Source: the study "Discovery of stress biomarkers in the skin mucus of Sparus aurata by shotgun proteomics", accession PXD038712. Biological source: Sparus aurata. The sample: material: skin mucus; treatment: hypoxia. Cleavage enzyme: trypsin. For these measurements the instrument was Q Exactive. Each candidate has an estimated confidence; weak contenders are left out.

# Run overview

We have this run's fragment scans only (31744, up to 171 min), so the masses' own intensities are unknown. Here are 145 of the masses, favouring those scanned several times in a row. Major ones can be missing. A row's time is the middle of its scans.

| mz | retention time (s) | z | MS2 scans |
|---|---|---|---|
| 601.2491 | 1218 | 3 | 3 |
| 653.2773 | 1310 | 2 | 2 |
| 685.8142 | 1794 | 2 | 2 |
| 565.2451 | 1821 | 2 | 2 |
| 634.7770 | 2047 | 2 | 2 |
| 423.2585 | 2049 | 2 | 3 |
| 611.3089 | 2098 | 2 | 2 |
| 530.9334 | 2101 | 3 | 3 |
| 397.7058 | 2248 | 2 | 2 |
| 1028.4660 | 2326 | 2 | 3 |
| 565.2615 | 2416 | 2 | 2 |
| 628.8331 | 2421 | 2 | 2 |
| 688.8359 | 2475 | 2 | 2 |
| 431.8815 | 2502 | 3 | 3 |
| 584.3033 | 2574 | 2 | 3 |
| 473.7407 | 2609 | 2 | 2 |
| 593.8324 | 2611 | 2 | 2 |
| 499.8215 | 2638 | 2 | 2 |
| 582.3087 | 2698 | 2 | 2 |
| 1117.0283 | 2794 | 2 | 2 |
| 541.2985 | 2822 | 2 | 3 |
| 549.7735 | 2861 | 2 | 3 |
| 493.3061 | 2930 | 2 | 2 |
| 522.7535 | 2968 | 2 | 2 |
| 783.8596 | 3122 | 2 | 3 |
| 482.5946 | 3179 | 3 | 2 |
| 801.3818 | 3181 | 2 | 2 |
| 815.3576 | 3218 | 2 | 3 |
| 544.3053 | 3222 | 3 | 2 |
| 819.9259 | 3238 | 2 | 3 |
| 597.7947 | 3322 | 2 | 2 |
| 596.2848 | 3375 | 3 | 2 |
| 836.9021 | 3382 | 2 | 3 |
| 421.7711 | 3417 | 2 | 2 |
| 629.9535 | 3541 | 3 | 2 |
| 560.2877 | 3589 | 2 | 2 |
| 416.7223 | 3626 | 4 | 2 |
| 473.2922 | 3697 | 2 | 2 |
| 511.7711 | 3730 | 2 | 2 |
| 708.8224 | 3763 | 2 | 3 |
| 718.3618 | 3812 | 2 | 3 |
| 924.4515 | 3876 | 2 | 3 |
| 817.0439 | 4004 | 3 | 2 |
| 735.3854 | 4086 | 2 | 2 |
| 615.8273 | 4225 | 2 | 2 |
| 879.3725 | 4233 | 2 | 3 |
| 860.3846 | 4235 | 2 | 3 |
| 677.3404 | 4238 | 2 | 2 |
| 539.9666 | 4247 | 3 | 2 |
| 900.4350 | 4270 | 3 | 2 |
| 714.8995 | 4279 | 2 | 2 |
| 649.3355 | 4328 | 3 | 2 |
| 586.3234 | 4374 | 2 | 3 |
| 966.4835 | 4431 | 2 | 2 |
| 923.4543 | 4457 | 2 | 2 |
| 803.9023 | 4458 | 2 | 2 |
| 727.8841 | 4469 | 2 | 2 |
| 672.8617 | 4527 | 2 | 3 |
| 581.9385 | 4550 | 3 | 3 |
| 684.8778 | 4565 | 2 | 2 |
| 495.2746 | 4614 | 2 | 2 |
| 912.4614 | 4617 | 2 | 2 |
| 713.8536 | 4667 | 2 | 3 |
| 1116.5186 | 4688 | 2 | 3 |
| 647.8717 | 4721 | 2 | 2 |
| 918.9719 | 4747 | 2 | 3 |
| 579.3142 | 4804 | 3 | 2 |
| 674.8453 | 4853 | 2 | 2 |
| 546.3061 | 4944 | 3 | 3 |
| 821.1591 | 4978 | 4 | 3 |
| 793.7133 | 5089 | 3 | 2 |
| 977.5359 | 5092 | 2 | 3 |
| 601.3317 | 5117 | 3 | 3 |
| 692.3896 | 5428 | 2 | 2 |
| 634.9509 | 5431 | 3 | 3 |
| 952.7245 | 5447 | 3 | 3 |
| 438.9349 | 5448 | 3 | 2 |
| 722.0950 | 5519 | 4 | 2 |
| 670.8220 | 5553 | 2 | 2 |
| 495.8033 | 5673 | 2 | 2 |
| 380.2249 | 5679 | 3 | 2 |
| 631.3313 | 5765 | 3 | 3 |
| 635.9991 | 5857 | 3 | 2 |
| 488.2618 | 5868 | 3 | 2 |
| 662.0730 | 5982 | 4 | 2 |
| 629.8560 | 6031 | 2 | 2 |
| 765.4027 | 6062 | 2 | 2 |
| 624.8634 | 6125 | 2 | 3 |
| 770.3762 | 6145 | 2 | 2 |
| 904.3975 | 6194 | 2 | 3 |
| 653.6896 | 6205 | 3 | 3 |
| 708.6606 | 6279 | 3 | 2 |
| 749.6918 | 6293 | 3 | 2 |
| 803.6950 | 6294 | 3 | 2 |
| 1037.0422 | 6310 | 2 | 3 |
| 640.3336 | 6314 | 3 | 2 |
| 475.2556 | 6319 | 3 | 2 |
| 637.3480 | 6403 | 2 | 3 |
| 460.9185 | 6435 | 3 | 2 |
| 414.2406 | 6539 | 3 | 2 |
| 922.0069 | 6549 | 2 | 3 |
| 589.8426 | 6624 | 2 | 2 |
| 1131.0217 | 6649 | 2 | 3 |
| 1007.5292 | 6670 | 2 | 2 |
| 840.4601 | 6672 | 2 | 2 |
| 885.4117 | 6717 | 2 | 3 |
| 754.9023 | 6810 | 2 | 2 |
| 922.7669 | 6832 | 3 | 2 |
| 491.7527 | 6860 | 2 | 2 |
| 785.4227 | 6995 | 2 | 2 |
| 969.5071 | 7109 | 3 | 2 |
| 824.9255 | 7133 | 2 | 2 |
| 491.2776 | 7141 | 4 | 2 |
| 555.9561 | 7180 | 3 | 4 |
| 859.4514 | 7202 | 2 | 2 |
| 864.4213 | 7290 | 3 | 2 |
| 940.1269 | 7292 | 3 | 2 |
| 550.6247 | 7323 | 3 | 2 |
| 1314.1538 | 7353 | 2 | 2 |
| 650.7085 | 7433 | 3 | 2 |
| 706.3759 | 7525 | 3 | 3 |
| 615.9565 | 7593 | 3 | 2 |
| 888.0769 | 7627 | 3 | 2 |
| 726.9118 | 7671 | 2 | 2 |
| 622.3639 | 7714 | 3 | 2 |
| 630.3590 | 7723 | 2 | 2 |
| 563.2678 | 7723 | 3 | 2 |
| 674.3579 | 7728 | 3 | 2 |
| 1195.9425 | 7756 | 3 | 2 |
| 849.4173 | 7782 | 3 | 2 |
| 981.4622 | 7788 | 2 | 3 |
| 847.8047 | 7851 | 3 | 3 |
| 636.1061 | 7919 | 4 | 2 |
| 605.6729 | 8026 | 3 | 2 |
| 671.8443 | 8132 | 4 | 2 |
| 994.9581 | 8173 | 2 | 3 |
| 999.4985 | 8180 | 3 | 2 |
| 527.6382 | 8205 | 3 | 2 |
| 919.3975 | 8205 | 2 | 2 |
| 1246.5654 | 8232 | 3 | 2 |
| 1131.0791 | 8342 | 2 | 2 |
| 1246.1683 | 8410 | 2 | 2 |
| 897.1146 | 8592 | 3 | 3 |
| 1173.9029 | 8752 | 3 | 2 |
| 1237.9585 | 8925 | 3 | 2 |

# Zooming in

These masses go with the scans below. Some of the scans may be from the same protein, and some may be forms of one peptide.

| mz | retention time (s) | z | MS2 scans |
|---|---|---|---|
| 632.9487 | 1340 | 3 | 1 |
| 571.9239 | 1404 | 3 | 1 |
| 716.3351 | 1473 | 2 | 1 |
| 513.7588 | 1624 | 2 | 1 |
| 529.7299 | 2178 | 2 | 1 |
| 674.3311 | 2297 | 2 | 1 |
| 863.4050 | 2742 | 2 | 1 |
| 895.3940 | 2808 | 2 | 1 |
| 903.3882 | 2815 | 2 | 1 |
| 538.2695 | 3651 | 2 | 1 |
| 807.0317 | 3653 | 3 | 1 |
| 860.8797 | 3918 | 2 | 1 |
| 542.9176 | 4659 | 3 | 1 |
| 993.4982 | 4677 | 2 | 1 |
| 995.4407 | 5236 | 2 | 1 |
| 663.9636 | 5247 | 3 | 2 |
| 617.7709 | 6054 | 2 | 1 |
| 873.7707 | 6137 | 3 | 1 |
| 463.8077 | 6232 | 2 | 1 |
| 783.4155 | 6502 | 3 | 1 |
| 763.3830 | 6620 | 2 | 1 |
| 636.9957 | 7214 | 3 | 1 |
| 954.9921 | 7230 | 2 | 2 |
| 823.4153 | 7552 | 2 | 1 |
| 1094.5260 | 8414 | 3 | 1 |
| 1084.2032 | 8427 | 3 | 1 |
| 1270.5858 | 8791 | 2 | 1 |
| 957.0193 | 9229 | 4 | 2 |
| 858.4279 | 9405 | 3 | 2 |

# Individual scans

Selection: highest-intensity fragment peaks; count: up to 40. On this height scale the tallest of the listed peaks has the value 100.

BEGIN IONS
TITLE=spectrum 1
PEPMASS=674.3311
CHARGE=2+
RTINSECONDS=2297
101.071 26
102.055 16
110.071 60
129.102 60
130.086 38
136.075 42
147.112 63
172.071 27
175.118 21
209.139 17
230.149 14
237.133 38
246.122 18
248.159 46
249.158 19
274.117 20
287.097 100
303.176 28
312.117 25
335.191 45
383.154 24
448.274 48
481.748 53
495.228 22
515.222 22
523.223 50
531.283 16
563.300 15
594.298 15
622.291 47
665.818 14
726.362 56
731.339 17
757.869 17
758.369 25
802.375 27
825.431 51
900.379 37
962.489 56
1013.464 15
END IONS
Suggested sequence: GNDVHVYDISTK
How sure: 99%
Lower-ranked matches: none
Protein: Hemopexin (hpxb, A0A671UBA2)
Matched peaks: 287.097 -> b3+ | 147.112 -> y1+ | 129.102 -> y1-H2O+ | 110.071 -> imm. H | 962.489 -> y8+ | 726.362 -> y6+ | 481.748 -> y8++ | 825.431 -> y7+ | 523.223 -> b5+ | 448.274 -> y4+ | 622.291 -> b6+ | 248.159 -> y2+ | 335.191 -> y3+ | 136.075 -> imm. Y | 130.086 -> y1-NH3+ | 237.133 -> internal-VH | 900.379 -> b8+ | 172.071 -> b2+ | 495.228 -> a5+ | 515.222 -> internal-HVYD | 209.139 -> internal-VH-CO | 531.283 -> y9++ | 1013.464 -> b9+ | 594.298 -> a6+ | 563.300 -> y5+ | 230.149 -> y2-H2O+ | 665.818 -> prec-NH3++

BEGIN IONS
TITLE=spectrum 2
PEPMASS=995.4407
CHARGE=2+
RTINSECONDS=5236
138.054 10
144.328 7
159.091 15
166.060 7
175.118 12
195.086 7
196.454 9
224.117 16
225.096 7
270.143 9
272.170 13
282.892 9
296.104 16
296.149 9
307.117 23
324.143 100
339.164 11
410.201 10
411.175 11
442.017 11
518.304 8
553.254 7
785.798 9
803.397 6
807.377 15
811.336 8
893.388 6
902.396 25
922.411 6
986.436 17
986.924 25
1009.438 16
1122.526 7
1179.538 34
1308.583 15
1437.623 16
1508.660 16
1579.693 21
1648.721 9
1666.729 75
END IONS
Suggested sequence: WHSAAEEGLSDC[+57.0215]EVFPR
How sure: 99%
Lower-ranked matches: none
Protein: Heat shock protein 4b (HSPA4, A0A671WZR4)
Matched peaks: 324.143 -> b2+ | 1666.729 -> y15+ | 1179.538 -> y10+ | 902.396 -> y16++ | 986.924 -> prec-NH3++ | 1579.693 -> y14+ | 986.436 -> prec-H2O++ | 1009.438 -> y8+ | 1508.660 -> y13+ | 1437.623 -> y12+ | 159.091 -> imm. W | 1308.583 -> y11+ | 807.377 -> y6+ | 272.170 -> y2+ | 175.118 -> y1+ | 411.175 -> b3+ | 1648.721 -> y15-H2O+ | 296.149 -> a2+ | 518.304 -> y4+ | 811.336 -> b7+ | 553.254 -> b5+ | 1122.526 -> y9+ | 225.096 -> internal-HS | 922.411 -> y7+ | 893.388 -> y16-H2O++

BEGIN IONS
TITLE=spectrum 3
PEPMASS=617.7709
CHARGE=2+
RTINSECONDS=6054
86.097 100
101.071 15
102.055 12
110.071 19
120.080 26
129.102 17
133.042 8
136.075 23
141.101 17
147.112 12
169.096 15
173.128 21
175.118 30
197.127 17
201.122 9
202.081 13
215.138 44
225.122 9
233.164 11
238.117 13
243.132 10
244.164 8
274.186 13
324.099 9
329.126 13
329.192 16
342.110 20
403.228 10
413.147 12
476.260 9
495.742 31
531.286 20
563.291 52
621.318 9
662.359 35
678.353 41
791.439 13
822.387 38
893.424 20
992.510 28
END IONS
Suggested sequence: C[+39.9949]TPAC[+57.0215]VSFGPR
How sure: 75%
Lower-ranked matches: something unlisted (confidence 25%)
Protein: Heat shock protein 4b (HSPA4, A0A671WZR4), if the peptide is right
Matched peaks: 563.291 -> y5+ | 822.387 -> y7+ | 662.359 -> y6+ | 495.742 -> y9++ | 175.118 -> y1+ | 120.080 -> imm. F | 342.110 -> b3+ | 893.424 -> y8+ | 329.192 -> y3+ | 329.126 -> internal-PAC[+57.0215] | 413.147 -> b4+ | 476.260 -> y4+ | 324.099 -> b3-H2O+ | 133.042 -> imm. C(cam)

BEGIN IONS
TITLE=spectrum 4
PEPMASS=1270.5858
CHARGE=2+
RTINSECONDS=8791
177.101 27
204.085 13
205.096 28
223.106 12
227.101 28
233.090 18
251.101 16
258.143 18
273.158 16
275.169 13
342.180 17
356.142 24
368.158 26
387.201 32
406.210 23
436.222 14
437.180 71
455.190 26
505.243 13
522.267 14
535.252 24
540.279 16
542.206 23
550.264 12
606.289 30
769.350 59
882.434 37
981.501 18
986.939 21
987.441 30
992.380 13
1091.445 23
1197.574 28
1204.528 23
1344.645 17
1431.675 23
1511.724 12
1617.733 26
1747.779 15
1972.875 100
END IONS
Suggested sequence: GFYSLPEEGESFSEVIYAEMQK
How sure: 99%
Lower-ranked matches: none
Protein: Heterogeneous nuclear ribonucleoprotein U (HNRNPU, A0A671WKQ2)
Matched peaks: 1972.875 -> y17+ | 437.180 -> b4-H2O+ | 769.350 -> y6+ | 882.434 -> y7+ | 987.441 -> y17++ 13C | 606.289 -> y5+ | 205.096 -> b2+ | 227.101 -> internal-PE | 1197.574 -> y10+ | 177.101 -> a2+ | 1617.733 -> y14+ | 455.190 -> b4+ | 368.158 -> b3+ | 356.142 -> internal-PEE | 535.252 -> y4+ | 406.210 -> y3+ | 1431.675 -> y12+ | 542.206 -> internal-PEEGE | 986.939 -> y17++ | 258.143 -> y2-NH3+ | 981.501 -> y8+ | 233.090 -> internal-YS-H2O | 1344.645 -> y11+ | 251.101 -> internal-YS | 275.169 -> y2+ | 223.106 -> internal-YS-CO | 550.264 -> b5-H2O+

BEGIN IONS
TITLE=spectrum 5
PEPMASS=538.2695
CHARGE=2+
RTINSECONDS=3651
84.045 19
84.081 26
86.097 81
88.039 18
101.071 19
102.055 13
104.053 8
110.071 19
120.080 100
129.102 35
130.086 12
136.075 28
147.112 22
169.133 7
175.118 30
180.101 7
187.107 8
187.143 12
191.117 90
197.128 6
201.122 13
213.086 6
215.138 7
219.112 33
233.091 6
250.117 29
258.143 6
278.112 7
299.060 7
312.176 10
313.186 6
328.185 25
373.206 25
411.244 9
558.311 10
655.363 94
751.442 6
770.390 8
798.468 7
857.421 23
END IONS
Suggested sequence: AFSDPFVHR
How sure: 99%
Lower-ranked matches: none
Protein: Heat shock protein 4b (HSPA4, A0A671WZR4)
Matched peaks: 120.080 -> imm. F | 655.363 -> y5+ | 191.117 -> a2+ | 219.112 -> b2+ | 175.118 -> y1+ | 328.185 -> y5++ | 857.421 -> y7+ | 110.071 -> imm. H | 88.039 -> imm. D | 312.176 -> y2+ | 558.311 -> y4+ | 411.244 -> y3+ | 770.390 -> y6+ | 213.086 -> internal-DP

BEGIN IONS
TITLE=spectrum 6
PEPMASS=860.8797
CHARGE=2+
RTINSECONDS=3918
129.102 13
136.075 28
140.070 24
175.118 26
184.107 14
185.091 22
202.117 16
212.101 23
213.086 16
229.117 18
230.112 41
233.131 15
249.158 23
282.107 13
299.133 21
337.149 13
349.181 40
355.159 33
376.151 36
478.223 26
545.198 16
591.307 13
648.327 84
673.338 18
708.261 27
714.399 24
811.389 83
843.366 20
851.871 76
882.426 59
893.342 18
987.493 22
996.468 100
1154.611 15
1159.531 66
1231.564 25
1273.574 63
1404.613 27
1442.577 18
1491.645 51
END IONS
Suggested sequence: QTSMNYNAYGLESSR
How sure: 99%
Lower-ranked matches: none
Protein: Keratin, type II cytoskeletal 8-like (LOC115583920, A0A671XHD7) (or a close relative)
Matched peaks: 996.468 -> y9+ | 648.327 -> y6+ | 811.389 -> y7+ | 851.871 -> prec-H2O++ | 1159.531 -> y10+ | 1273.574 -> y11+ | 882.426 -> y8+ | 1491.645 -> y13+ | 230.112 -> b2+ | 349.181 -> y3+ | 136.075 -> imm. Y | 1404.613 -> y12+ | 708.261 -> b6-NH3+ | 175.118 -> y1+ | 478.223 -> y4+ | 212.101 -> b2-H2O+ | 299.133 -> b3-H2O+ | 893.342 -> b8-NH3+ | 1442.577 -> b13-NH3+ | 202.117 -> a2+ | 545.198 -> b5-NH3+ | 213.086 -> b2-NH3+ | 591.307 -> y5+

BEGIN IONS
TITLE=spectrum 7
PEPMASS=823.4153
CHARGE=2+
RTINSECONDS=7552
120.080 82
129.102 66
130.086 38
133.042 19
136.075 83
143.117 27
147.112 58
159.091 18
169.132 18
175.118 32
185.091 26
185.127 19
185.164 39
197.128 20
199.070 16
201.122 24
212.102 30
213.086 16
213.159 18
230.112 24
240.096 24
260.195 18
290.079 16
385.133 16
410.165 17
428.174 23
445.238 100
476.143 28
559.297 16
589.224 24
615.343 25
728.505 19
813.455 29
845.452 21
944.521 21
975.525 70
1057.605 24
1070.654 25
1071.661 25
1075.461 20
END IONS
Suggested sequence: ADC[+57.0215]EIIVMVGLPGSGK
How sure: 90%
Lower-ranked matches: none
Protein: Heterogeneous nuclear ribonucleoprotein U (HNRNPU, A0A671WKQ2)
Matched peaks: 445.238 -> y5+ | 129.102 -> y1-H2O+ | 147.112 -> y1+ | 130.086 -> y1-NH3+ | 476.143 -> b4+ | 615.343 -> y7+ | 1057.605 -> y11+ | 589.224 -> b5+ | 845.452 -> y9+ | 944.521 -> y10+ | 133.042 -> imm. C(cam)

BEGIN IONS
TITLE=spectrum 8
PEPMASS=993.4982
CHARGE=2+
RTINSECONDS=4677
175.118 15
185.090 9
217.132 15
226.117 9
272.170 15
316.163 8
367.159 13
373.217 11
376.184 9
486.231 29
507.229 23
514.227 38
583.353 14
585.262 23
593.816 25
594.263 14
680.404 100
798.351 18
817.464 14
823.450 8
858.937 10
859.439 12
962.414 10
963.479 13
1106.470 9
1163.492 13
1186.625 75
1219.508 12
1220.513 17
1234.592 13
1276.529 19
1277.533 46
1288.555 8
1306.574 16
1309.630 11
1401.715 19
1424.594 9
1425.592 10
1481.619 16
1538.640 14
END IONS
Suggested sequence: [-17.0265]-QASPFASQPGNTHPPITPR
How sure: 99%
Lower-ranked matches: none
Protein: Rho GTPase-activating protein 17 (arhgap17b, A0A671YHQ2)
Matched peaks: 680.404 -> y6+ | 1186.625 -> y11+ | 514.227 -> b5+ | 486.231 -> a5+ | 593.816 -> y11++ | 585.262 -> b6+ | 507.229 -> internal-PGNTH | 1401.715 -> y13+ | 1306.574 -> b13+ | 175.118 -> y1+ | 272.170 -> y2+ | 583.353 -> y5+ | 817.464 -> y7+ | 367.159 -> b4+ | 859.439 -> y16++ 13C | 373.217 -> y3+ | 858.937 -> y16++ | 226.117 -> internal-QP | 185.090 -> internal-SP | 316.163 -> internal-PFA | 1288.555 -> b13-H2O+

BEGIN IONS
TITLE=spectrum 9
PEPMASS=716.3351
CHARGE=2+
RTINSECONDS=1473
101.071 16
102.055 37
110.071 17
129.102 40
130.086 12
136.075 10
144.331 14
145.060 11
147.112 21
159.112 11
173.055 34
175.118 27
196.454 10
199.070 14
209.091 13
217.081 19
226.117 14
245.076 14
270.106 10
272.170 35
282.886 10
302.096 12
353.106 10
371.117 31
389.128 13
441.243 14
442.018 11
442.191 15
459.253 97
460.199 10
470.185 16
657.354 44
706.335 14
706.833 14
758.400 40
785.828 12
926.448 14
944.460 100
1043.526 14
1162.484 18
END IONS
Suggested sequence: GDESVGETPTPGASK
How sure: 99%
Lower-ranked matches: none
Protein: Splicing factor 3B subunit 1 (SF3B1, A0A671YK81)
Matched peaks: 944.460 -> y10+ | 459.253 -> y5+ | 657.354 -> y7+ | 129.102 -> y1-H2O+ | 758.400 -> y8+ | 102.055 -> imm. E | 173.055 -> b2+ | 371.117 -> b4-H2O+ | 147.112 -> y1+ | 217.081 -> internal-ES | 470.185 -> b5-H2O+ | 1043.526 -> y11+ | 199.070 -> internal-ES-H2O | 245.076 -> internal-DE | 926.448 -> y10-H2O+ | 226.117 -> internal-PGA | 441.243 -> y5-H2O+ | 389.128 -> b4+ | 302.096 -> b3+ | 130.086 -> y1-NH3+ | 145.060 -> a2+

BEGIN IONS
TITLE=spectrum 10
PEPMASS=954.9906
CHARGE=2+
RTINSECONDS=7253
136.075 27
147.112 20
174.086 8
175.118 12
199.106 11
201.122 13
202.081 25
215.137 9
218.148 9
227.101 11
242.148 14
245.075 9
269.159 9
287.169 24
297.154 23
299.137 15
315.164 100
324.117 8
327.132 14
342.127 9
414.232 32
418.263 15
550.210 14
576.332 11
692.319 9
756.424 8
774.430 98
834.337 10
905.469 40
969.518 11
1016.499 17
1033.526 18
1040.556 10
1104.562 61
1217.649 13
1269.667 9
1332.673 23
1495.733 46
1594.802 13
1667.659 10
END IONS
Suggested sequence: NSLVYDIAQMPTGTTGIK
How sure: 99%
Lower-ranked matches: none
Protein: Heat shock protein 4b (HSPA4, A0A671WZR4)
Matched peaks: 315.164 -> b3+ | 774.430 -> y8+ | 1104.562 -> y11+ | 1495.733 -> y14+ | 905.469 -> y9+ | 414.232 -> b4+ | 136.075 -> imm. Y | 202.081 -> b2+ | 287.169 -> a3+ | 297.154 -> b3-H2O+ | 1332.673 -> y13+ | 147.112 -> y1+ | 1033.526 -> y10+ | 1016.499 -> y10-NH3+ | 418.263 -> y4+ | 201.122 -> internal-SL | 1594.802 -> y15+ | 1217.649 -> y12+ | 576.332 -> y6+ | 199.106 -> internal-PT | 692.319 -> b6+ | 756.424 -> y8-H2O+ | 174.086 -> a2+

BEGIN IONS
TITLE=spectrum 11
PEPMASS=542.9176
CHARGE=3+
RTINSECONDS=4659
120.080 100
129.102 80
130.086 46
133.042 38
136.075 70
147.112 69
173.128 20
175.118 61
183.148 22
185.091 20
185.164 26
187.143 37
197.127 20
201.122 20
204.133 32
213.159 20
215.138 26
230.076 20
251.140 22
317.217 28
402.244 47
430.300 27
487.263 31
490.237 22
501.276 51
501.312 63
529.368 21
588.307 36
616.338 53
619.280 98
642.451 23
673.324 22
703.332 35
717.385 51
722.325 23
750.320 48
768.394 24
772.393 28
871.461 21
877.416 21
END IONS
Suggested sequence: GRFEEMC[+57.0215]TDVLNR
How sure: 99%
Lower-ranked matches: none
Protein: Heat shock protein 4b (HSPA4, A0A671WZR4)
Matched peaks: 120.080 -> imm. F | 619.280 -> b5+ | 501.312 -> y4+ | 175.118 -> y1+ | 616.338 -> y5+ | 717.385 -> y6+ | 750.320 -> b6+ | 402.244 -> y3+ | 133.042 -> imm. C(cam) | 722.325 -> a6+ | 490.237 -> b4+ | 877.416 -> y7+

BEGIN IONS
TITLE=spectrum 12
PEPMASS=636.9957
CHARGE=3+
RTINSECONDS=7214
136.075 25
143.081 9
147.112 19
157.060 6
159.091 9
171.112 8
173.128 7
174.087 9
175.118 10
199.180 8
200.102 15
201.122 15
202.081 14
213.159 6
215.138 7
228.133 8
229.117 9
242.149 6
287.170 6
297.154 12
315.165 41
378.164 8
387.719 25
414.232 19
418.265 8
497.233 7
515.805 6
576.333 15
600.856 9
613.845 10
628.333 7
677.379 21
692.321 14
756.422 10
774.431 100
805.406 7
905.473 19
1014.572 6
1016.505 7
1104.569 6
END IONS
The same neutral mass as scan 10, in a different charge state. Shared peaks include that scan's b4+, b6+, y1+, y4+, y6+, y8+, y9+ and y11+.
Suggested sequence: NSLVYDIAQMPTGTTGIK
How sure: 99%
Lower-ranked matches: none
Protein: Heat shock protein 4b (HSPA4, A0A671WZR4)
Matched peaks: 774.431 -> y8+ | 315.165 -> b3+ | 387.719 -> y8++ | 136.075 -> imm. Y | 677.379 -> y7+ | 147.112 -> y1+ | 905.473 -> y9+ | 414.232 -> b4+ | 200.102 -> internal-AQ | 201.122 -> y4-NH3++ | 576.333 -> y6+ | 202.081 -> b2+ | 692.321 -> b6+ | 297.154 -> b3-H2O+ | 756.422 -> y8-H2O+ | 229.117 -> internal-DI | 174.087 -> a2+ | 171.112 -> internal-GI | 378.164 -> internal-VYD | 418.265 -> y4+ | 805.406 -> b7+ | 1016.505 -> y10-NH3+ | 287.170 -> a3+ | 1104.569 -> y11+ | 213.159 -> internal-LV

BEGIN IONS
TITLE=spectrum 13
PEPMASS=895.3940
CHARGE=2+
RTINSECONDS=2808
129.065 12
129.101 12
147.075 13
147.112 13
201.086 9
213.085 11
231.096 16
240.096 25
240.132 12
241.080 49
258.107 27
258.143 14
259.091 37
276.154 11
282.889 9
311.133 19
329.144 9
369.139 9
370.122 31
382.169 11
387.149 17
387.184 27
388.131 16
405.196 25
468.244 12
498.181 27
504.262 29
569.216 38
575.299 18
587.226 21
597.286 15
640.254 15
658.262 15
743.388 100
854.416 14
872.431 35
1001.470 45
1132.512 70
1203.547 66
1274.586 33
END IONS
Suggested sequence: EEEQAAMEEPAAVEEK
How sure: 99%
Lower-ranked matches: none
Protein: Keratin, type II cytoskeletal 8-like (LOC115583920, A0A671XHD7) (or a close relative)
Matched peaks: 743.388 -> y7+ | 1132.512 -> y10+ | 1203.547 -> y11+ | 241.080 -> b2-H2O+ | 1001.470 -> y9+ | 569.216 -> b5-H2O+ | 259.091 -> b2+ | 872.431 -> y8+ | 1274.586 -> y12+ | 370.122 -> b3-H2O+ | 504.262 -> y4+ | 387.184 -> y3-H2O+ | 498.181 -> b4-H2O+ | 258.107 -> internal-EQ | 240.096 -> internal-EQ-H2O | 405.196 -> y3+ | 587.226 -> b5+ | 311.133 -> internal-EQA-H2O | 575.299 -> y5+ | 387.149 -> internal-EEQ | 388.131 -> b3+ | 231.096 -> a2+ | 658.262 -> b6+ | 640.254 -> b6-H2O+ | 597.286 -> internal-PAAVEE | 854.416 -> y8-H2O+ | 258.143 -> y2-H2O+ | 147.112 -> y1+ | 129.101 -> y1-H2O+ | 468.244 -> internal-PAAVE | 240.132 -> internal-PAA | 276.154 -> y2+ | 329.144 -> internal-EQA | 369.139 -> internal-EEQ-H2O

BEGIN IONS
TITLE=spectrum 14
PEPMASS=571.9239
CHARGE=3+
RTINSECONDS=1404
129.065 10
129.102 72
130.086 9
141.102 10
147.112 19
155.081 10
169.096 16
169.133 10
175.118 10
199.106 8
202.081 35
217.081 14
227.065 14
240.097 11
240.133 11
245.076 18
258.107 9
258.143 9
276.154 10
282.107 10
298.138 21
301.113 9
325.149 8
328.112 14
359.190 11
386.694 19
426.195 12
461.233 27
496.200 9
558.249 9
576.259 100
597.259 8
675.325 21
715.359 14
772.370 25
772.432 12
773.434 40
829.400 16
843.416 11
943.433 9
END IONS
Suggested sequence: EDTPAEQNGPVN[+0.9840]GQEK
How sure: 99%
Lower-ranked matches: none
Protein: Heat shock protein 4b (HSPA4, A0A671WZR4)
Matched peaks: 576.259 -> y5+ | 129.102 -> y1-H2O+ | 461.233 -> y4+ | 298.138 -> internal-PAE | 675.325 -> y6+ | 386.694 -> y7++ | 147.112 -> y1+ | 245.076 -> b2+ | 169.096 -> internal-PA | 829.400 -> y8+ | 328.112 -> b3-H2O+ | 227.065 -> b2-H2O+ | 217.081 -> a2+ | 426.195 -> internal-PAEQ | 240.097 -> internal-EQ-H2O | 155.081 -> internal-GP | 141.102 -> internal-PA-CO | 276.154 -> y2+ | 258.143 -> y2-H2O+ | 496.200 -> b5-H2O+ | 301.113 -> internal-N[+0.9840]GQ | 258.107 -> internal-EQ | 558.249 -> y5-H2O+ | 130.086 -> y1-NH3+ | 597.259 -> internal-PAEQNG | 199.106 -> internal-TP

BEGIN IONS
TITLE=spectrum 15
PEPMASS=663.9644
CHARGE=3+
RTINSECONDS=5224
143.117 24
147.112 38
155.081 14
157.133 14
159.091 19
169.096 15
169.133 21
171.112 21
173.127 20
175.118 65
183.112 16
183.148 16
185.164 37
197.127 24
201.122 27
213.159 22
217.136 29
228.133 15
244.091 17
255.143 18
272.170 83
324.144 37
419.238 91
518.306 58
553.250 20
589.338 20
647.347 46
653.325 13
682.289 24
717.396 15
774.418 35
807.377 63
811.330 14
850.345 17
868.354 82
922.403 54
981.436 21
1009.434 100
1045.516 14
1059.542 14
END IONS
Same neutral mass as scan 2, at another charge and at about the same time. Recurring here: scan 2's b5+, b7+, y1+, y2+, y4+, y6+, y7+ and y8+.
Suggested sequence: WHSAAEEGLSDC[+57.0215]EVFPR
How sure: 98%
Lower-ranked matches: none
Protein: Heat shock protein 4b (HSPA4, A0A671WZR4)
Matched peaks: 1009.434 -> y8+ | 419.238 -> y3+ | 272.170 -> y2+ | 868.354 -> b8+ | 175.118 -> y1+ | 807.377 -> y6+ | 518.306 -> y4+ | 922.403 -> y7+ | 647.347 -> y5+ | 324.144 -> b2+ | 201.122 -> internal-LS | 682.289 -> b6+ | 143.117 -> internal-GL-CO | 981.436 -> b9+ | 171.112 -> internal-GL | 173.127 -> internal-LS-CO | 553.250 -> b5+ | 159.091 -> imm. W | 255.143 -> y2-NH3+ | 850.345 -> b8-H2O+ | 183.112 -> internal-LS-H2O | 811.330 -> b7+

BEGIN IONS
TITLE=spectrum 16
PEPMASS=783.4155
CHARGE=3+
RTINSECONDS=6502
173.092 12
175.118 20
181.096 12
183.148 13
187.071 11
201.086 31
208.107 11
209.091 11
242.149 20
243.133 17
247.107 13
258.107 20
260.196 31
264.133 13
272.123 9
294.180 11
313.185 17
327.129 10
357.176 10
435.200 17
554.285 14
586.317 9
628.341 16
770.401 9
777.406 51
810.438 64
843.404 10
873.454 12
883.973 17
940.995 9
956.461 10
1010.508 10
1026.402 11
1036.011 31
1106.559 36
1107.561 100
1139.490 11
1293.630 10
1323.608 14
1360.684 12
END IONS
Suggested sequence: QPLENFPIESGRPLPSPNDLK
How sure: 90%
Lower-ranked matches: none
Protein: 1-phosphatidylinositol 4,5-bisphosphate phosphodiesterase (PLCB4, A0A671TWL8)
Matched peaks: 810.438 -> y15++ | 777.406 -> prec-H2O+++ | 1036.011 -> b19-H2O++ | 260.196 -> y2+ | 883.973 -> y16++ | 209.091 -> b2-NH3+ | 208.107 -> b2-H2O+ | 327.129 -> internal-PND | 357.176 -> internal-LEN | 940.995 -> y17++ | 770.401 -> y7+ | 586.317 -> y5+

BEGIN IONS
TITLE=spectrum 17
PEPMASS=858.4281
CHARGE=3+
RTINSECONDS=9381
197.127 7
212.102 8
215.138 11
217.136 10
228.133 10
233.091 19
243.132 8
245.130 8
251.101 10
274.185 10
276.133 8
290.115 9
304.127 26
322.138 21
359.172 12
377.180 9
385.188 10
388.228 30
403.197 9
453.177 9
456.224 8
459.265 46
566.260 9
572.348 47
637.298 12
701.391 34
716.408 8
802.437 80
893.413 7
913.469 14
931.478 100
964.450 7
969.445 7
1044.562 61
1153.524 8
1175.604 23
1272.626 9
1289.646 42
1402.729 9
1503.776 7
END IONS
Suggested sequence: YSAMLAGFQTTINMLETELANVR
How sure: 99%
Lower-ranked matches: none
Protein: Keratin 15 (krt94, A0A671TYG4) (or a close relative)
Matched peaks: 931.478 -> y8+ | 802.437 -> y7+ | 1044.562 -> y9+ | 572.348 -> y5+ | 459.265 -> y4+ | 1289.646 -> y11+ | 701.391 -> y6+ | 388.228 -> y3+ | 304.127 -> b3-H2O+ | 1175.604 -> y10+ | 322.138 -> b3+ | 233.091 -> b2-H2O+ | 913.469 -> y8-H2O+ | 359.172 -> internal-INM | 637.298 -> b6+ | 215.138 -> internal-TI | 274.185 -> y2+ | 217.136 -> internal-ML-CO | 251.101 -> b2+ | 228.133 -> internal-IN | 1272.626 -> y11-NH3+ | 403.197 -> internal-SAML | 290.115 -> internal-SAM | 1402.729 -> y12+ | 566.260 -> b5+ | 453.177 -> b4+ | 377.180 -> internal-FQT | 276.133 -> internal-FQ | 245.130 -> internal-ML | 1153.524 -> b11-H2O+ | 243.132 -> internal-LE | 1503.776 -> y13+ | 969.445 -> b9+ | 197.127 -> internal-TI-H2O

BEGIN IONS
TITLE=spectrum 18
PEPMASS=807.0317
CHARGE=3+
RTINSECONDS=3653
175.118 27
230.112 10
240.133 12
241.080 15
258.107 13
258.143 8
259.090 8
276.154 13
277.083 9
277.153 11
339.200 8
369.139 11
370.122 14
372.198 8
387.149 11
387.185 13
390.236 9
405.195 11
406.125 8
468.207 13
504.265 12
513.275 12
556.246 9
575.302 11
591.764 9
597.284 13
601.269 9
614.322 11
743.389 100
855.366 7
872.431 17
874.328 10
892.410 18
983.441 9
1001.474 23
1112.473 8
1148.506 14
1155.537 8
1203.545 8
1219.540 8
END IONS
Relative to scan 13, the neutral mass is about 629.30 Da heavier. Shared peaks include that scan's y2+, y3+, y4+, y5+, y7+, y8+ and y9+.
Suggested sequence: QEEVKEEEQAAM[+15.9949]EEPAAVEEK
How sure: 99%
Lower-ranked matches: none
Protein: Keratin, type II cytoskeletal 8-like (LOC115583920, A0A671XHD7) (or a close relative)
Matched peaks: 743.389 -> y7+ | 1001.474 -> y9+ | 872.431 -> y8+ | 241.080 -> b2-NH3+ | 1148.506 -> y10+ | 370.122 -> b3-NH3+ | 387.185 -> y3-H2O+ | 276.154 -> y2+ | 468.207 -> b4-H2O+ | 258.107 -> b2+ | 597.284 -> b5-NH3+ | 504.265 -> y4+ | 240.133 -> internal-PAA | 369.139 -> b3-H2O+ | 575.302 -> y5+ | 405.195 -> y3+ | 387.149 -> b3+ | 230.112 -> a2+ | 556.246 -> b9-H2O++ | 591.764 -> b10-H2O++ | 601.269 -> y11-H2O++ | 277.083 -> internal-M[+15.9949]E | 259.090 -> internal-EE | 258.143 -> y2-H2O+ | 406.125 -> internal-M[+15.9949]EE | 1219.540 -> y11+ | 372.198 -> y7++ | 1112.473 -> b9-NH3+ | 339.200 -> internal-PAAV | 855.366 -> b7-NH3+

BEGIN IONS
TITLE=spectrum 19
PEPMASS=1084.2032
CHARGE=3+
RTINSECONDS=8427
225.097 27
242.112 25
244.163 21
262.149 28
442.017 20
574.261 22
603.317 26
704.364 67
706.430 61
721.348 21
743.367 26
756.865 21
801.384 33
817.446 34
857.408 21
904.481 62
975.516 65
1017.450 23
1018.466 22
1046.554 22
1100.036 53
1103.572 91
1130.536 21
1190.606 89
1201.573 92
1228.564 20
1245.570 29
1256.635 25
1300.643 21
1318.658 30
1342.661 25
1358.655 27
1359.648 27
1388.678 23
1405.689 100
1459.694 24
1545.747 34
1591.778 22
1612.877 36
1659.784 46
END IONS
Suggested sequence: SHSYVNLTDLDLTAESVSQSGAASLTNNISR
How sure: 99%
Lower-ranked matches: none
Protein: Target of myb1 membrane trafficking protein (tom1, A0A671YMG2)
Matched peaks: 1405.689 -> y14+ | 1103.572 -> y11+ | 1190.606 -> y12+ | 704.364 -> y6+ | 975.516 -> y9+ | 904.481 -> y8+ | 1659.784 -> b15+ | 817.446 -> y7+ | 801.384 -> b7+ | 1318.658 -> y13+ | 1245.570 -> b11+ | 262.149 -> y2+ | 1359.648 -> b12+ 13C | 1358.655 -> b12+ | 225.097 -> b2+ | 603.317 -> y5+ | 1459.694 -> b13+ | 1388.678 -> y27++ | 1017.450 -> b9+ | 1046.554 -> y10+ | 1591.778 -> y16+ | 574.261 -> b5+ | 1130.536 -> b10+ | 1300.643 -> y13-H2O+ | 756.865 -> b14-H2O++ | 721.348 -> b13-H2O++

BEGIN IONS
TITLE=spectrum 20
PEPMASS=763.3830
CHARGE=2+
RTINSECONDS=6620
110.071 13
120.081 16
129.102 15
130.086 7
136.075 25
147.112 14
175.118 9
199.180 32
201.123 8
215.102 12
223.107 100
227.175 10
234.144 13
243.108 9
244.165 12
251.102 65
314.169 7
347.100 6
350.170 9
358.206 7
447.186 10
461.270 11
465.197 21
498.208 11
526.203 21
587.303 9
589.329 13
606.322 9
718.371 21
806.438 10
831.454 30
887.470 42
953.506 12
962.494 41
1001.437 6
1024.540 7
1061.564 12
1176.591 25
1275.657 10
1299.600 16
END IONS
Suggested sequence: SYVDVMLEQNLSK
How sure: 99%
Lower-ranked matches: none
Protein: Splicing factor 3B subunit 1 (SF3B1, A0A671YK81)
Matched peaks: 223.107 -> a2+ | 251.102 -> b2+ | 962.494 -> y8+ | 831.454 -> y7+ | 136.075 -> imm. Y | 1176.591 -> y10+ | 465.197 -> b4+ | 718.371 -> y6+ | 129.102 -> y1-H2O+ | 147.112 -> y1+ | 234.144 -> y2+ | 589.329 -> y5+ | 215.102 -> internal-VD | 1061.564 -> y9+ | 461.270 -> y4+ | 1275.657 -> y11+ | 447.186 -> b4-H2O+ | 350.170 -> b3+ | 243.108 -> internal-QN | 201.123 -> internal-LS | 314.169 -> internal-VDV | 130.086 -> y1-NH3+

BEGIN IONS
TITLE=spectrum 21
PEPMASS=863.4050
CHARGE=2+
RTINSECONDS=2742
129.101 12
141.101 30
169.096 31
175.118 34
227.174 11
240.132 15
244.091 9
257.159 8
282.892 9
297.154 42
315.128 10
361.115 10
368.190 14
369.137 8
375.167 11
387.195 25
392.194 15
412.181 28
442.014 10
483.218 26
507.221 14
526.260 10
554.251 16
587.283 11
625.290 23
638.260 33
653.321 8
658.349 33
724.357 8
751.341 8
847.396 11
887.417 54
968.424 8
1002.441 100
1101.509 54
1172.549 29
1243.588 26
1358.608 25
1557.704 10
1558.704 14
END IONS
Suggested sequence: APAQDAAVDGGDASLPDR
How sure: 99%
Lower-ranked matches: none
Protein: Hemopexin (hpxb, A0A671UBA2)
Matched peaks: 1002.441 -> y10+ | 887.417 -> y9+ | 1101.509 -> y11+ | 297.154 -> internal-PAQ | 175.118 -> y1+ | 658.349 -> y6+ | 169.096 -> b2+ | 141.101 -> a2+ | 1172.549 -> y12+ | 412.181 -> internal-PAQD | 1243.588 -> y13+ | 483.218 -> b5+ | 1358.608 -> y14+ | 387.195 -> y3+ | 625.290 -> b7+ | 554.251 -> b6+ | 240.132 -> b3+ | 1558.704 -> y16+ 13C | 368.190 -> b4+ | 315.128 -> internal-AQD | 1557.704 -> y16+ | 526.260 -> a6+ | 244.091 -> internal-QD | 724.357 -> b8+

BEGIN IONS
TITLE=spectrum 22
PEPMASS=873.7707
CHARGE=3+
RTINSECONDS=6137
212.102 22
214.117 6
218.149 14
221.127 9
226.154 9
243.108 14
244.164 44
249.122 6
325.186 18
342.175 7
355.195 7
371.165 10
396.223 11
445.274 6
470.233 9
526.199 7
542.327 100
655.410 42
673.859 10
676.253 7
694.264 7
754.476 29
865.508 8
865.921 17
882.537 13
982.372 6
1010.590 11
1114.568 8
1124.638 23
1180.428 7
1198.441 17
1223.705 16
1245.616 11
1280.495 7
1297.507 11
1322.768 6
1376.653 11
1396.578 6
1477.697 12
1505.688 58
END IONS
Suggested sequence: FTSDDGASSNSEVVVNQQVLPNIAK
How sure: 99%
Lower-ranked matches: none
Protein: Phosphopantothenate--cysteine ligase (PPCS, A0A671W681)
Matched peaks: 542.327 -> y5+ | 655.410 -> y6+ | 754.476 -> y7+ | 1124.638 -> y10+ | 212.102 -> internal-PN | 325.186 -> internal-LPN | 1198.441 -> b12+ | 1223.705 -> y11+ | 218.149 -> y2+ | 243.108 -> internal-NQ | 882.537 -> y8+ | 1297.507 -> b13+ | 1010.590 -> y9+ | 396.223 -> internal-PNIA | 371.165 -> internal-NQQ | 221.127 -> a2+ | 470.233 -> internal-VNQQ | 865.508 -> y8-NH3+ | 1180.428 -> b12-H2O+ | 342.175 -> internal-VNQ | 1280.495 -> b13-NH3+ | 694.264 -> b7+ | 676.253 -> b7-H2O+ | 982.372 -> b10+ | 1396.578 -> b14+ | 249.122 -> b2+ | 214.117 -> internal-VN | 1322.768 -> y12+ | 445.274 -> y4+

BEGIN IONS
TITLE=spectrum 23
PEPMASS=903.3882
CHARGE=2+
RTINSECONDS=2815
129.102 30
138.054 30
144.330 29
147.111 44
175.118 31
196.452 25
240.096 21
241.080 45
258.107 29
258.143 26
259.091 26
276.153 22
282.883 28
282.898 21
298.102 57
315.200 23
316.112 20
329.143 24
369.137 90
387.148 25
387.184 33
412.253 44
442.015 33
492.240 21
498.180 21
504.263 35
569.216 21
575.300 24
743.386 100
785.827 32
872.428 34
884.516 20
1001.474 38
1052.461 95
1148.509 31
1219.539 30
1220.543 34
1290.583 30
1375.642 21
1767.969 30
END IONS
Compared with scan 13, this peptide measures about 15.99 Da heavier. Shared peaks include scan 13's b2+, y1+, y2+, y4+, y5+, y7+, y8+ and y9+. Moved by the same mass: scan 13's y10+ to 1148.509, y11+ to 1219.539, y12+ to 1290.583.
Suggested sequence: EEEQAAM[+15.9949]EEPAAVEEK
How sure: 70%
Lower-ranked matches: EEQEAAM[+15.9949]EEPAAVEEK (confidence 30%)
These differ by one swap of neighbours.
Protein: Keratin, type II cytoskeletal 8-like (LOC115583920, A0A671XHD7) (or a close relative), if the peptide is right
Matched peaks (first sequence): 743.386 -> y7+ | 369.137 -> internal-EEQ-H2O | 241.080 -> b2-H2O+ | 147.111 -> y1+ | 1001.474 -> y9+ | 504.263 -> y4+ | 872.428 -> y8+ | 1220.543 -> y11+ 13C | 387.184 -> y3-H2O+ | 1148.509 -> y10+ | 1219.539 -> y11+ | 129.102 -> y1-H2O+ | 1290.583 -> y12+ | 258.107 -> internal-EQ | 258.143 -> y2-H2O+ | 259.091 -> b2+ | 387.148 -> internal-EEQ | 329.143 -> internal-EQA | 575.300 -> y5+ | 276.153 -> y2+ | 498.180 -> b4-H2O+ | 569.216 -> b5-H2O+ | 492.240 -> y9-H2O++ | 240.096 -> internal-EQ-H2O

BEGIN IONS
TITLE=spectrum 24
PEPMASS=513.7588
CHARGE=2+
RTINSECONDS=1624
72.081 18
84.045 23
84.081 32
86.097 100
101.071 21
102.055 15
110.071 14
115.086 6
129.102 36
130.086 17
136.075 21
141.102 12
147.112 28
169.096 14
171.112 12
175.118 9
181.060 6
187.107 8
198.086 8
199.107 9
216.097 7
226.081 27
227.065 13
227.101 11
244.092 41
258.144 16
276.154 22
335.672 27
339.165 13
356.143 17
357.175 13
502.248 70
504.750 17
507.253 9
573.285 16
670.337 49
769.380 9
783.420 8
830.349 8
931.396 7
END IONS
Suggested sequence: QDLPAPEEK
How sure: 99%
Lower-ranked matches: none
Protein: Heat shock protein 4b (HSPA4, A0A671WZR4)
Matched peaks: 86.097 -> imm. L/I | 502.248 -> y4+ | 670.337 -> y6+ | 244.092 -> b2+ | 129.102 -> y1-H2O+ | 84.081 -> imm. K-NH3 | 147.112 -> y1+ | 226.081 -> b2-H2O+ | 335.672 -> y6++ | 84.045 -> imm. E-H2O | 276.154 -> y2+ | 101.071 -> a1+ | 504.750 -> prec-H2O++ | 130.086 -> y1-NH3+ | 356.143 -> internal-PEE | 258.144 -> y2-H2O+ | 573.285 -> y5+ | 102.055 -> imm. E | 169.096 -> internal-PA | 357.175 -> b3+ | 339.165 -> b3-H2O+ | 227.065 -> b2-NH3+ | 141.102 -> internal-PA-CO | 227.101 -> internal-PE | 507.253 -> b5-H2O+ | 199.107 -> internal-PE-CO | 783.420 -> y7+ | 216.097 -> a2+

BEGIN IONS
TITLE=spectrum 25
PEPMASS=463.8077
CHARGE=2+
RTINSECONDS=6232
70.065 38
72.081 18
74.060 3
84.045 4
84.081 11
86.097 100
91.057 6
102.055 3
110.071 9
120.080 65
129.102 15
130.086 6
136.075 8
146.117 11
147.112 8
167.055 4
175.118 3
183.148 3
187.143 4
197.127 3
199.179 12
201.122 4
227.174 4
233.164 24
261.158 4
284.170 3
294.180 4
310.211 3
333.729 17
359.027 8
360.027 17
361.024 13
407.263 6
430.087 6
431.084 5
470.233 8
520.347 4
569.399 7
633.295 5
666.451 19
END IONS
Suggested sequence: IVPPLIFK
How sure: 85%
Lower-ranked matches: something unlisted (confidence 15%)
Protein: Mitochondrial ribosomal protein S22 (MRPS22, A0A671VUU2)
Matched peaks: 86.097 -> imm. L/I | 120.080 -> imm. F | 70.065 -> imm. P | 233.164 -> internal-IF-CO | 72.081 -> imm. V | 129.102 -> y1-H2O+ | 199.179 -> internal-LI-CO | 84.081 -> imm. K-NH3 | 147.112 -> y1+ | 407.263 -> b4+ | 130.086 -> y1-NH3+ | 520.347 -> b5+ | 294.180 -> y2+ | 261.158 -> internal-IF | 227.174 -> internal-LI | 197.127 -> internal-VP | 310.211 -> b3+

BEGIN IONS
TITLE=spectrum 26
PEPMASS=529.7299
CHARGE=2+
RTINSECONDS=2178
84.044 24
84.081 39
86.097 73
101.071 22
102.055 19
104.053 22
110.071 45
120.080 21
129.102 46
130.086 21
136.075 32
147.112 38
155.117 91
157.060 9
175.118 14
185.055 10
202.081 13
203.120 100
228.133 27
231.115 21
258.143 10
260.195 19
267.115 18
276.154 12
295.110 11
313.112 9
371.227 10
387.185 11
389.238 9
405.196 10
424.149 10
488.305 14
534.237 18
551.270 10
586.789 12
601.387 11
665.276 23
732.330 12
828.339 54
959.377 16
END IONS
Suggested sequence: VMYMEEEK
How sure: 99%
Lower-ranked matches: none
Protein: Heat shock protein 4b (HSPA4, A0A671WZR4)
Matched peaks: 203.120 -> a2+ | 828.339 -> y6+ | 129.102 -> y1-H2O+ | 84.081 -> imm. K-NH3 | 147.112 -> y1+ | 136.075 -> imm. Y | 84.044 -> imm. E-H2O | 665.276 -> y5+ | 104.053 -> imm. M | 231.115 -> b2+ | 130.086 -> y1-NH3+ | 102.055 -> imm. E | 534.237 -> y4+ | 959.377 -> y7+ | 276.154 -> y2+ | 387.185 -> y3-H2O+ | 258.143 -> y2-H2O+ | 424.149 -> internal-YME | 405.196 -> y3+

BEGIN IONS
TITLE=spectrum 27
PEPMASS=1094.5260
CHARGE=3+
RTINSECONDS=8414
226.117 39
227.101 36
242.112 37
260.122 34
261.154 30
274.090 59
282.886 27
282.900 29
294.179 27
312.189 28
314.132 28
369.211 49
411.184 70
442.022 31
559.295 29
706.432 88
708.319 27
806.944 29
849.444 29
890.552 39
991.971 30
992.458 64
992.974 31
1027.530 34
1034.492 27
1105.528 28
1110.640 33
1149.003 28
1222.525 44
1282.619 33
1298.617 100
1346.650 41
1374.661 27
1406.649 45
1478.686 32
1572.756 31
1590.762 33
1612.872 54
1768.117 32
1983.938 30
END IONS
Suggested sequence: TPIGTPAM[+15.9949]NMATPTPGHLMSMTPEQLQAWR
How sure: 30%
Lower-ranked matches: TPIGTPAMNM[+15.9949]ATPTPGHLMSMTPEQLQAWR (confidence 25%); something unlisted (confidence 45%)
The doubt is over which residue is modified.
Protein: Splicing factor 3B subunit 1 (SF3B1, A0A671YK81), if the peptide is right
Matched peaks (first sequence): 369.211 -> b4+ | 1406.649 -> y25++ | 1346.650 -> y11+ | 1027.530 -> y8+ | 1590.762 -> y13+ | 1572.756 -> y13-H2O+ | 991.971 -> y17++ | 312.189 -> b3+ | 294.179 -> b3-H2O+

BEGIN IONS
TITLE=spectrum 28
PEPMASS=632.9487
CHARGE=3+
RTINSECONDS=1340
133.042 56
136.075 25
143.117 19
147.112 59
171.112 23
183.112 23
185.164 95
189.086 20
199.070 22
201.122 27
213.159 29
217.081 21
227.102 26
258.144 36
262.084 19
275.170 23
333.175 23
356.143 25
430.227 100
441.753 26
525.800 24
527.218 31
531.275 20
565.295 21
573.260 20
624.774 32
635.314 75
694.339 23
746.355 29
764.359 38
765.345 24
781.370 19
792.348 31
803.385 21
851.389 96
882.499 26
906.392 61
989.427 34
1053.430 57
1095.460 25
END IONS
Suggested sequence: EVKPEESSC[+57.0215]SESC[+57.0215]LQK
How sure: 90%
Lower-ranked matches: none
Protein: Mitochondrial import inner membrane translocase subunit (Tim9, A0A0B4KJK3)
Matched peaks: 851.389 -> y7+ | 635.314 -> y5+ | 147.112 -> y1+ | 133.042 -> imm. C(cam) | 764.359 -> y6+ | 258.144 -> y2-NH3+ | 201.122 -> a2+ | 356.143 -> internal-PEE | 275.170 -> y2+ | 694.339 -> b6-H2O+ | 565.295 -> b5-H2O+ | 781.370 -> b7-H2O+

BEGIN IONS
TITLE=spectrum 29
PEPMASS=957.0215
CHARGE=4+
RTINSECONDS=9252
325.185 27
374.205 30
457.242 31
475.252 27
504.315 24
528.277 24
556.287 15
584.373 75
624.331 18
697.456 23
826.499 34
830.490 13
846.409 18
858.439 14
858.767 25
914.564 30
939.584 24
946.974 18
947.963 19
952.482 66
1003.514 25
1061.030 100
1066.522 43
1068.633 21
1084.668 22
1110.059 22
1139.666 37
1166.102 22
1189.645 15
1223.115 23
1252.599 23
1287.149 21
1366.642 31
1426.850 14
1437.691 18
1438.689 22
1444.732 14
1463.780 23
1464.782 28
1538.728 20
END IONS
Suggested sequence: LATELMQHEVNLERDILDPLNQLAEIEIPNILK
How sure: 90%
Lower-ranked matches: none
Protein: Rho GTPase-activating protein 17 (arhgap17b, A0A671YHQ2)
Matched peaks: 1061.030 -> b18++ | 584.373 -> y5+ | 1139.666 -> y10+ | 826.499 -> y7+ | 325.185 -> internal-PLN | 858.767 -> b22+++ 13C | 1003.514 -> b17++ | 939.584 -> y8+ | 697.456 -> y6+ | 1223.115 -> b21++ | 1166.102 -> b20++ | 1068.633 -> y9+ | 1287.149 -> b22++ | 946.974 -> b16++ | 858.439 -> b22+++

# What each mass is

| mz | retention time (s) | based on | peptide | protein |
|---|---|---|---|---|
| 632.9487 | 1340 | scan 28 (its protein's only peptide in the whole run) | EVKPEESSC[+57.0215]SESC[+57.0215]LQK | Tim9 (rests on one peptide) |
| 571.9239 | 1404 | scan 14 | EDTPAEQNGPVN[+0.9840]GQEK | HSPA4 |
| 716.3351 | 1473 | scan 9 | GDESVGETPTPGASK | SF3B1 |
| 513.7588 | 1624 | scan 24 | QDLPAPEEK | HSPA4 |
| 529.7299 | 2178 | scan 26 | VMYMEEEK | HSPA4 |
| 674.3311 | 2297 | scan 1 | GNDVHVYDISTK | hpxb |
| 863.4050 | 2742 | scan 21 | APAQDAAVDGGDASLPDR | hpxb |
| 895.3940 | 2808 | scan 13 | EEEQAAMEEPAAVEEK | Keratin, type II cytoskeletal 8-like (A0A671XHD7) (or a close relative) |
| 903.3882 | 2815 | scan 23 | EEEQAAM[+15.9949]EEPAAVEEK (uncertain) | Keratin, type II cytoskeletal 8-like (A0A671XHD7) (or a close relative), if the peptide is right |
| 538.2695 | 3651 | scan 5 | AFSDPFVHR | HSPA4 |
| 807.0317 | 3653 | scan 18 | QEEVKEEEQAAM[+15.9949]EEPAAVEEK | Keratin, type II cytoskeletal 8-like (A0A671XHD7) (or a close relative) |
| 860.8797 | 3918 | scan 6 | QTSMNYNAYGLESSR | Keratin, type II cytoskeletal 8-like (A0A671XHD7) (or a close relative) |
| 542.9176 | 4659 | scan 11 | GRFEEMC[+57.0215]TDVLNR | HSPA4 |
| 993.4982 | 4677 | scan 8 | [-17.0265]-QASPFASQPGNTHPPITPR | arhgap17b |
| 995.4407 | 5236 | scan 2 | WHSAAEEGLSDC[+57.0215]EVFPR | HSPA4 |
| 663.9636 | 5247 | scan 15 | WHSAAEEGLSDC[+57.0215]EVFPR | HSPA4 |
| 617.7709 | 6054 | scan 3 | C[+39.9949]TPAC[+57.0215]VSFGPR (uncertain) | HSPA4, if the peptide is right |
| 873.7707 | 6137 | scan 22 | FTSDDGASSNSEVVVNQQVLPNIAK | PPCS |
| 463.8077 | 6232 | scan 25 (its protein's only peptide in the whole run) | IVPPLIFK | MRPS22 (rests on one peptide) |
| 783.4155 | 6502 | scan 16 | QPLENFPIESGRPLPSPNDLK | PLCB4 |
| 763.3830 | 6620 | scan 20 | SYVDVMLEQNLSK | SF3B1 |
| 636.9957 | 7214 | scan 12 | NSLVYDIAQMPTGTTGIK | HSPA4 |
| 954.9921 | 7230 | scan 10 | NSLVYDIAQMPTGTTGIK | HSPA4 |
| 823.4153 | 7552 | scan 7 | ADC[+57.0215]EIIVMVGLPGSGK | HNRNPU |
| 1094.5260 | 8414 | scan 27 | TPIGTPAM[+15.9949]NMATPTPGHLMSMTPEQLQAWR (only a guess) | SF3B1, if the peptide is right |
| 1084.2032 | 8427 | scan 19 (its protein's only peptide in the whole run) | SHSYVNLTDLDLTAESVSQSGAASLTNNISR | tom1 (rests on one peptide) |
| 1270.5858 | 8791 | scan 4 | GFYSLPEEGESFSEVIYAEMQK | HNRNPU |
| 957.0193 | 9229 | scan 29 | LATELMQHEVNLERDILDPLNQLAEIEIPNILK | arhgap17b |
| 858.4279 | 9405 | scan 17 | YSAMLAGFQTTINMLETELANVR | krt94 (or a close relative) |

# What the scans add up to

- Scans 1 and 21: 2 peptides of Hemopexin (hpxb, A0A671UBA2). These scans cover residues 22-39 and 165-176 of its 435 residues.
- Scans 2, 5, 10, 11, 12, 14, 15, 24 and 26: 7 peptides of Heat shock protein 4b (HSPA4, A0A671WZR4). These scans cover residues 74-82, 85-110, 186-194, 304-316, 406-422 and 803-818 of its 849 residues. Scan 3 may belong here too.
- Scans 4 and 7: 2 peptides of Heterogeneous nuclear ribonucleoprotein U (HNRNPU, A0A671WKQ2). These scans cover residues 422-437 and 565-586 of its 813 residues.
- Scans 6, 13 and 18: 3 peptides of Keratin, type II cytoskeletal 8-like (LOC115583920, A0A671XHD7). These scans cover residues 482-496 and 578-598 of its 613 residues. Scan 23 may belong here too.
- Scans 8 and 29: 2 peptides of Rho GTPase-activating protein 17 (arhgap17b, A0A671YHQ2). These scans cover residues 105-137 and 634-652 of its 810 residues.
- Scans 9 and 20: 2 peptides of Splicing factor 3B subunit 1 (SF3B1, A0A671YK81). These scans cover residues 152-164 and 329-343 of its 1314 residues. Scan 27 may belong here too.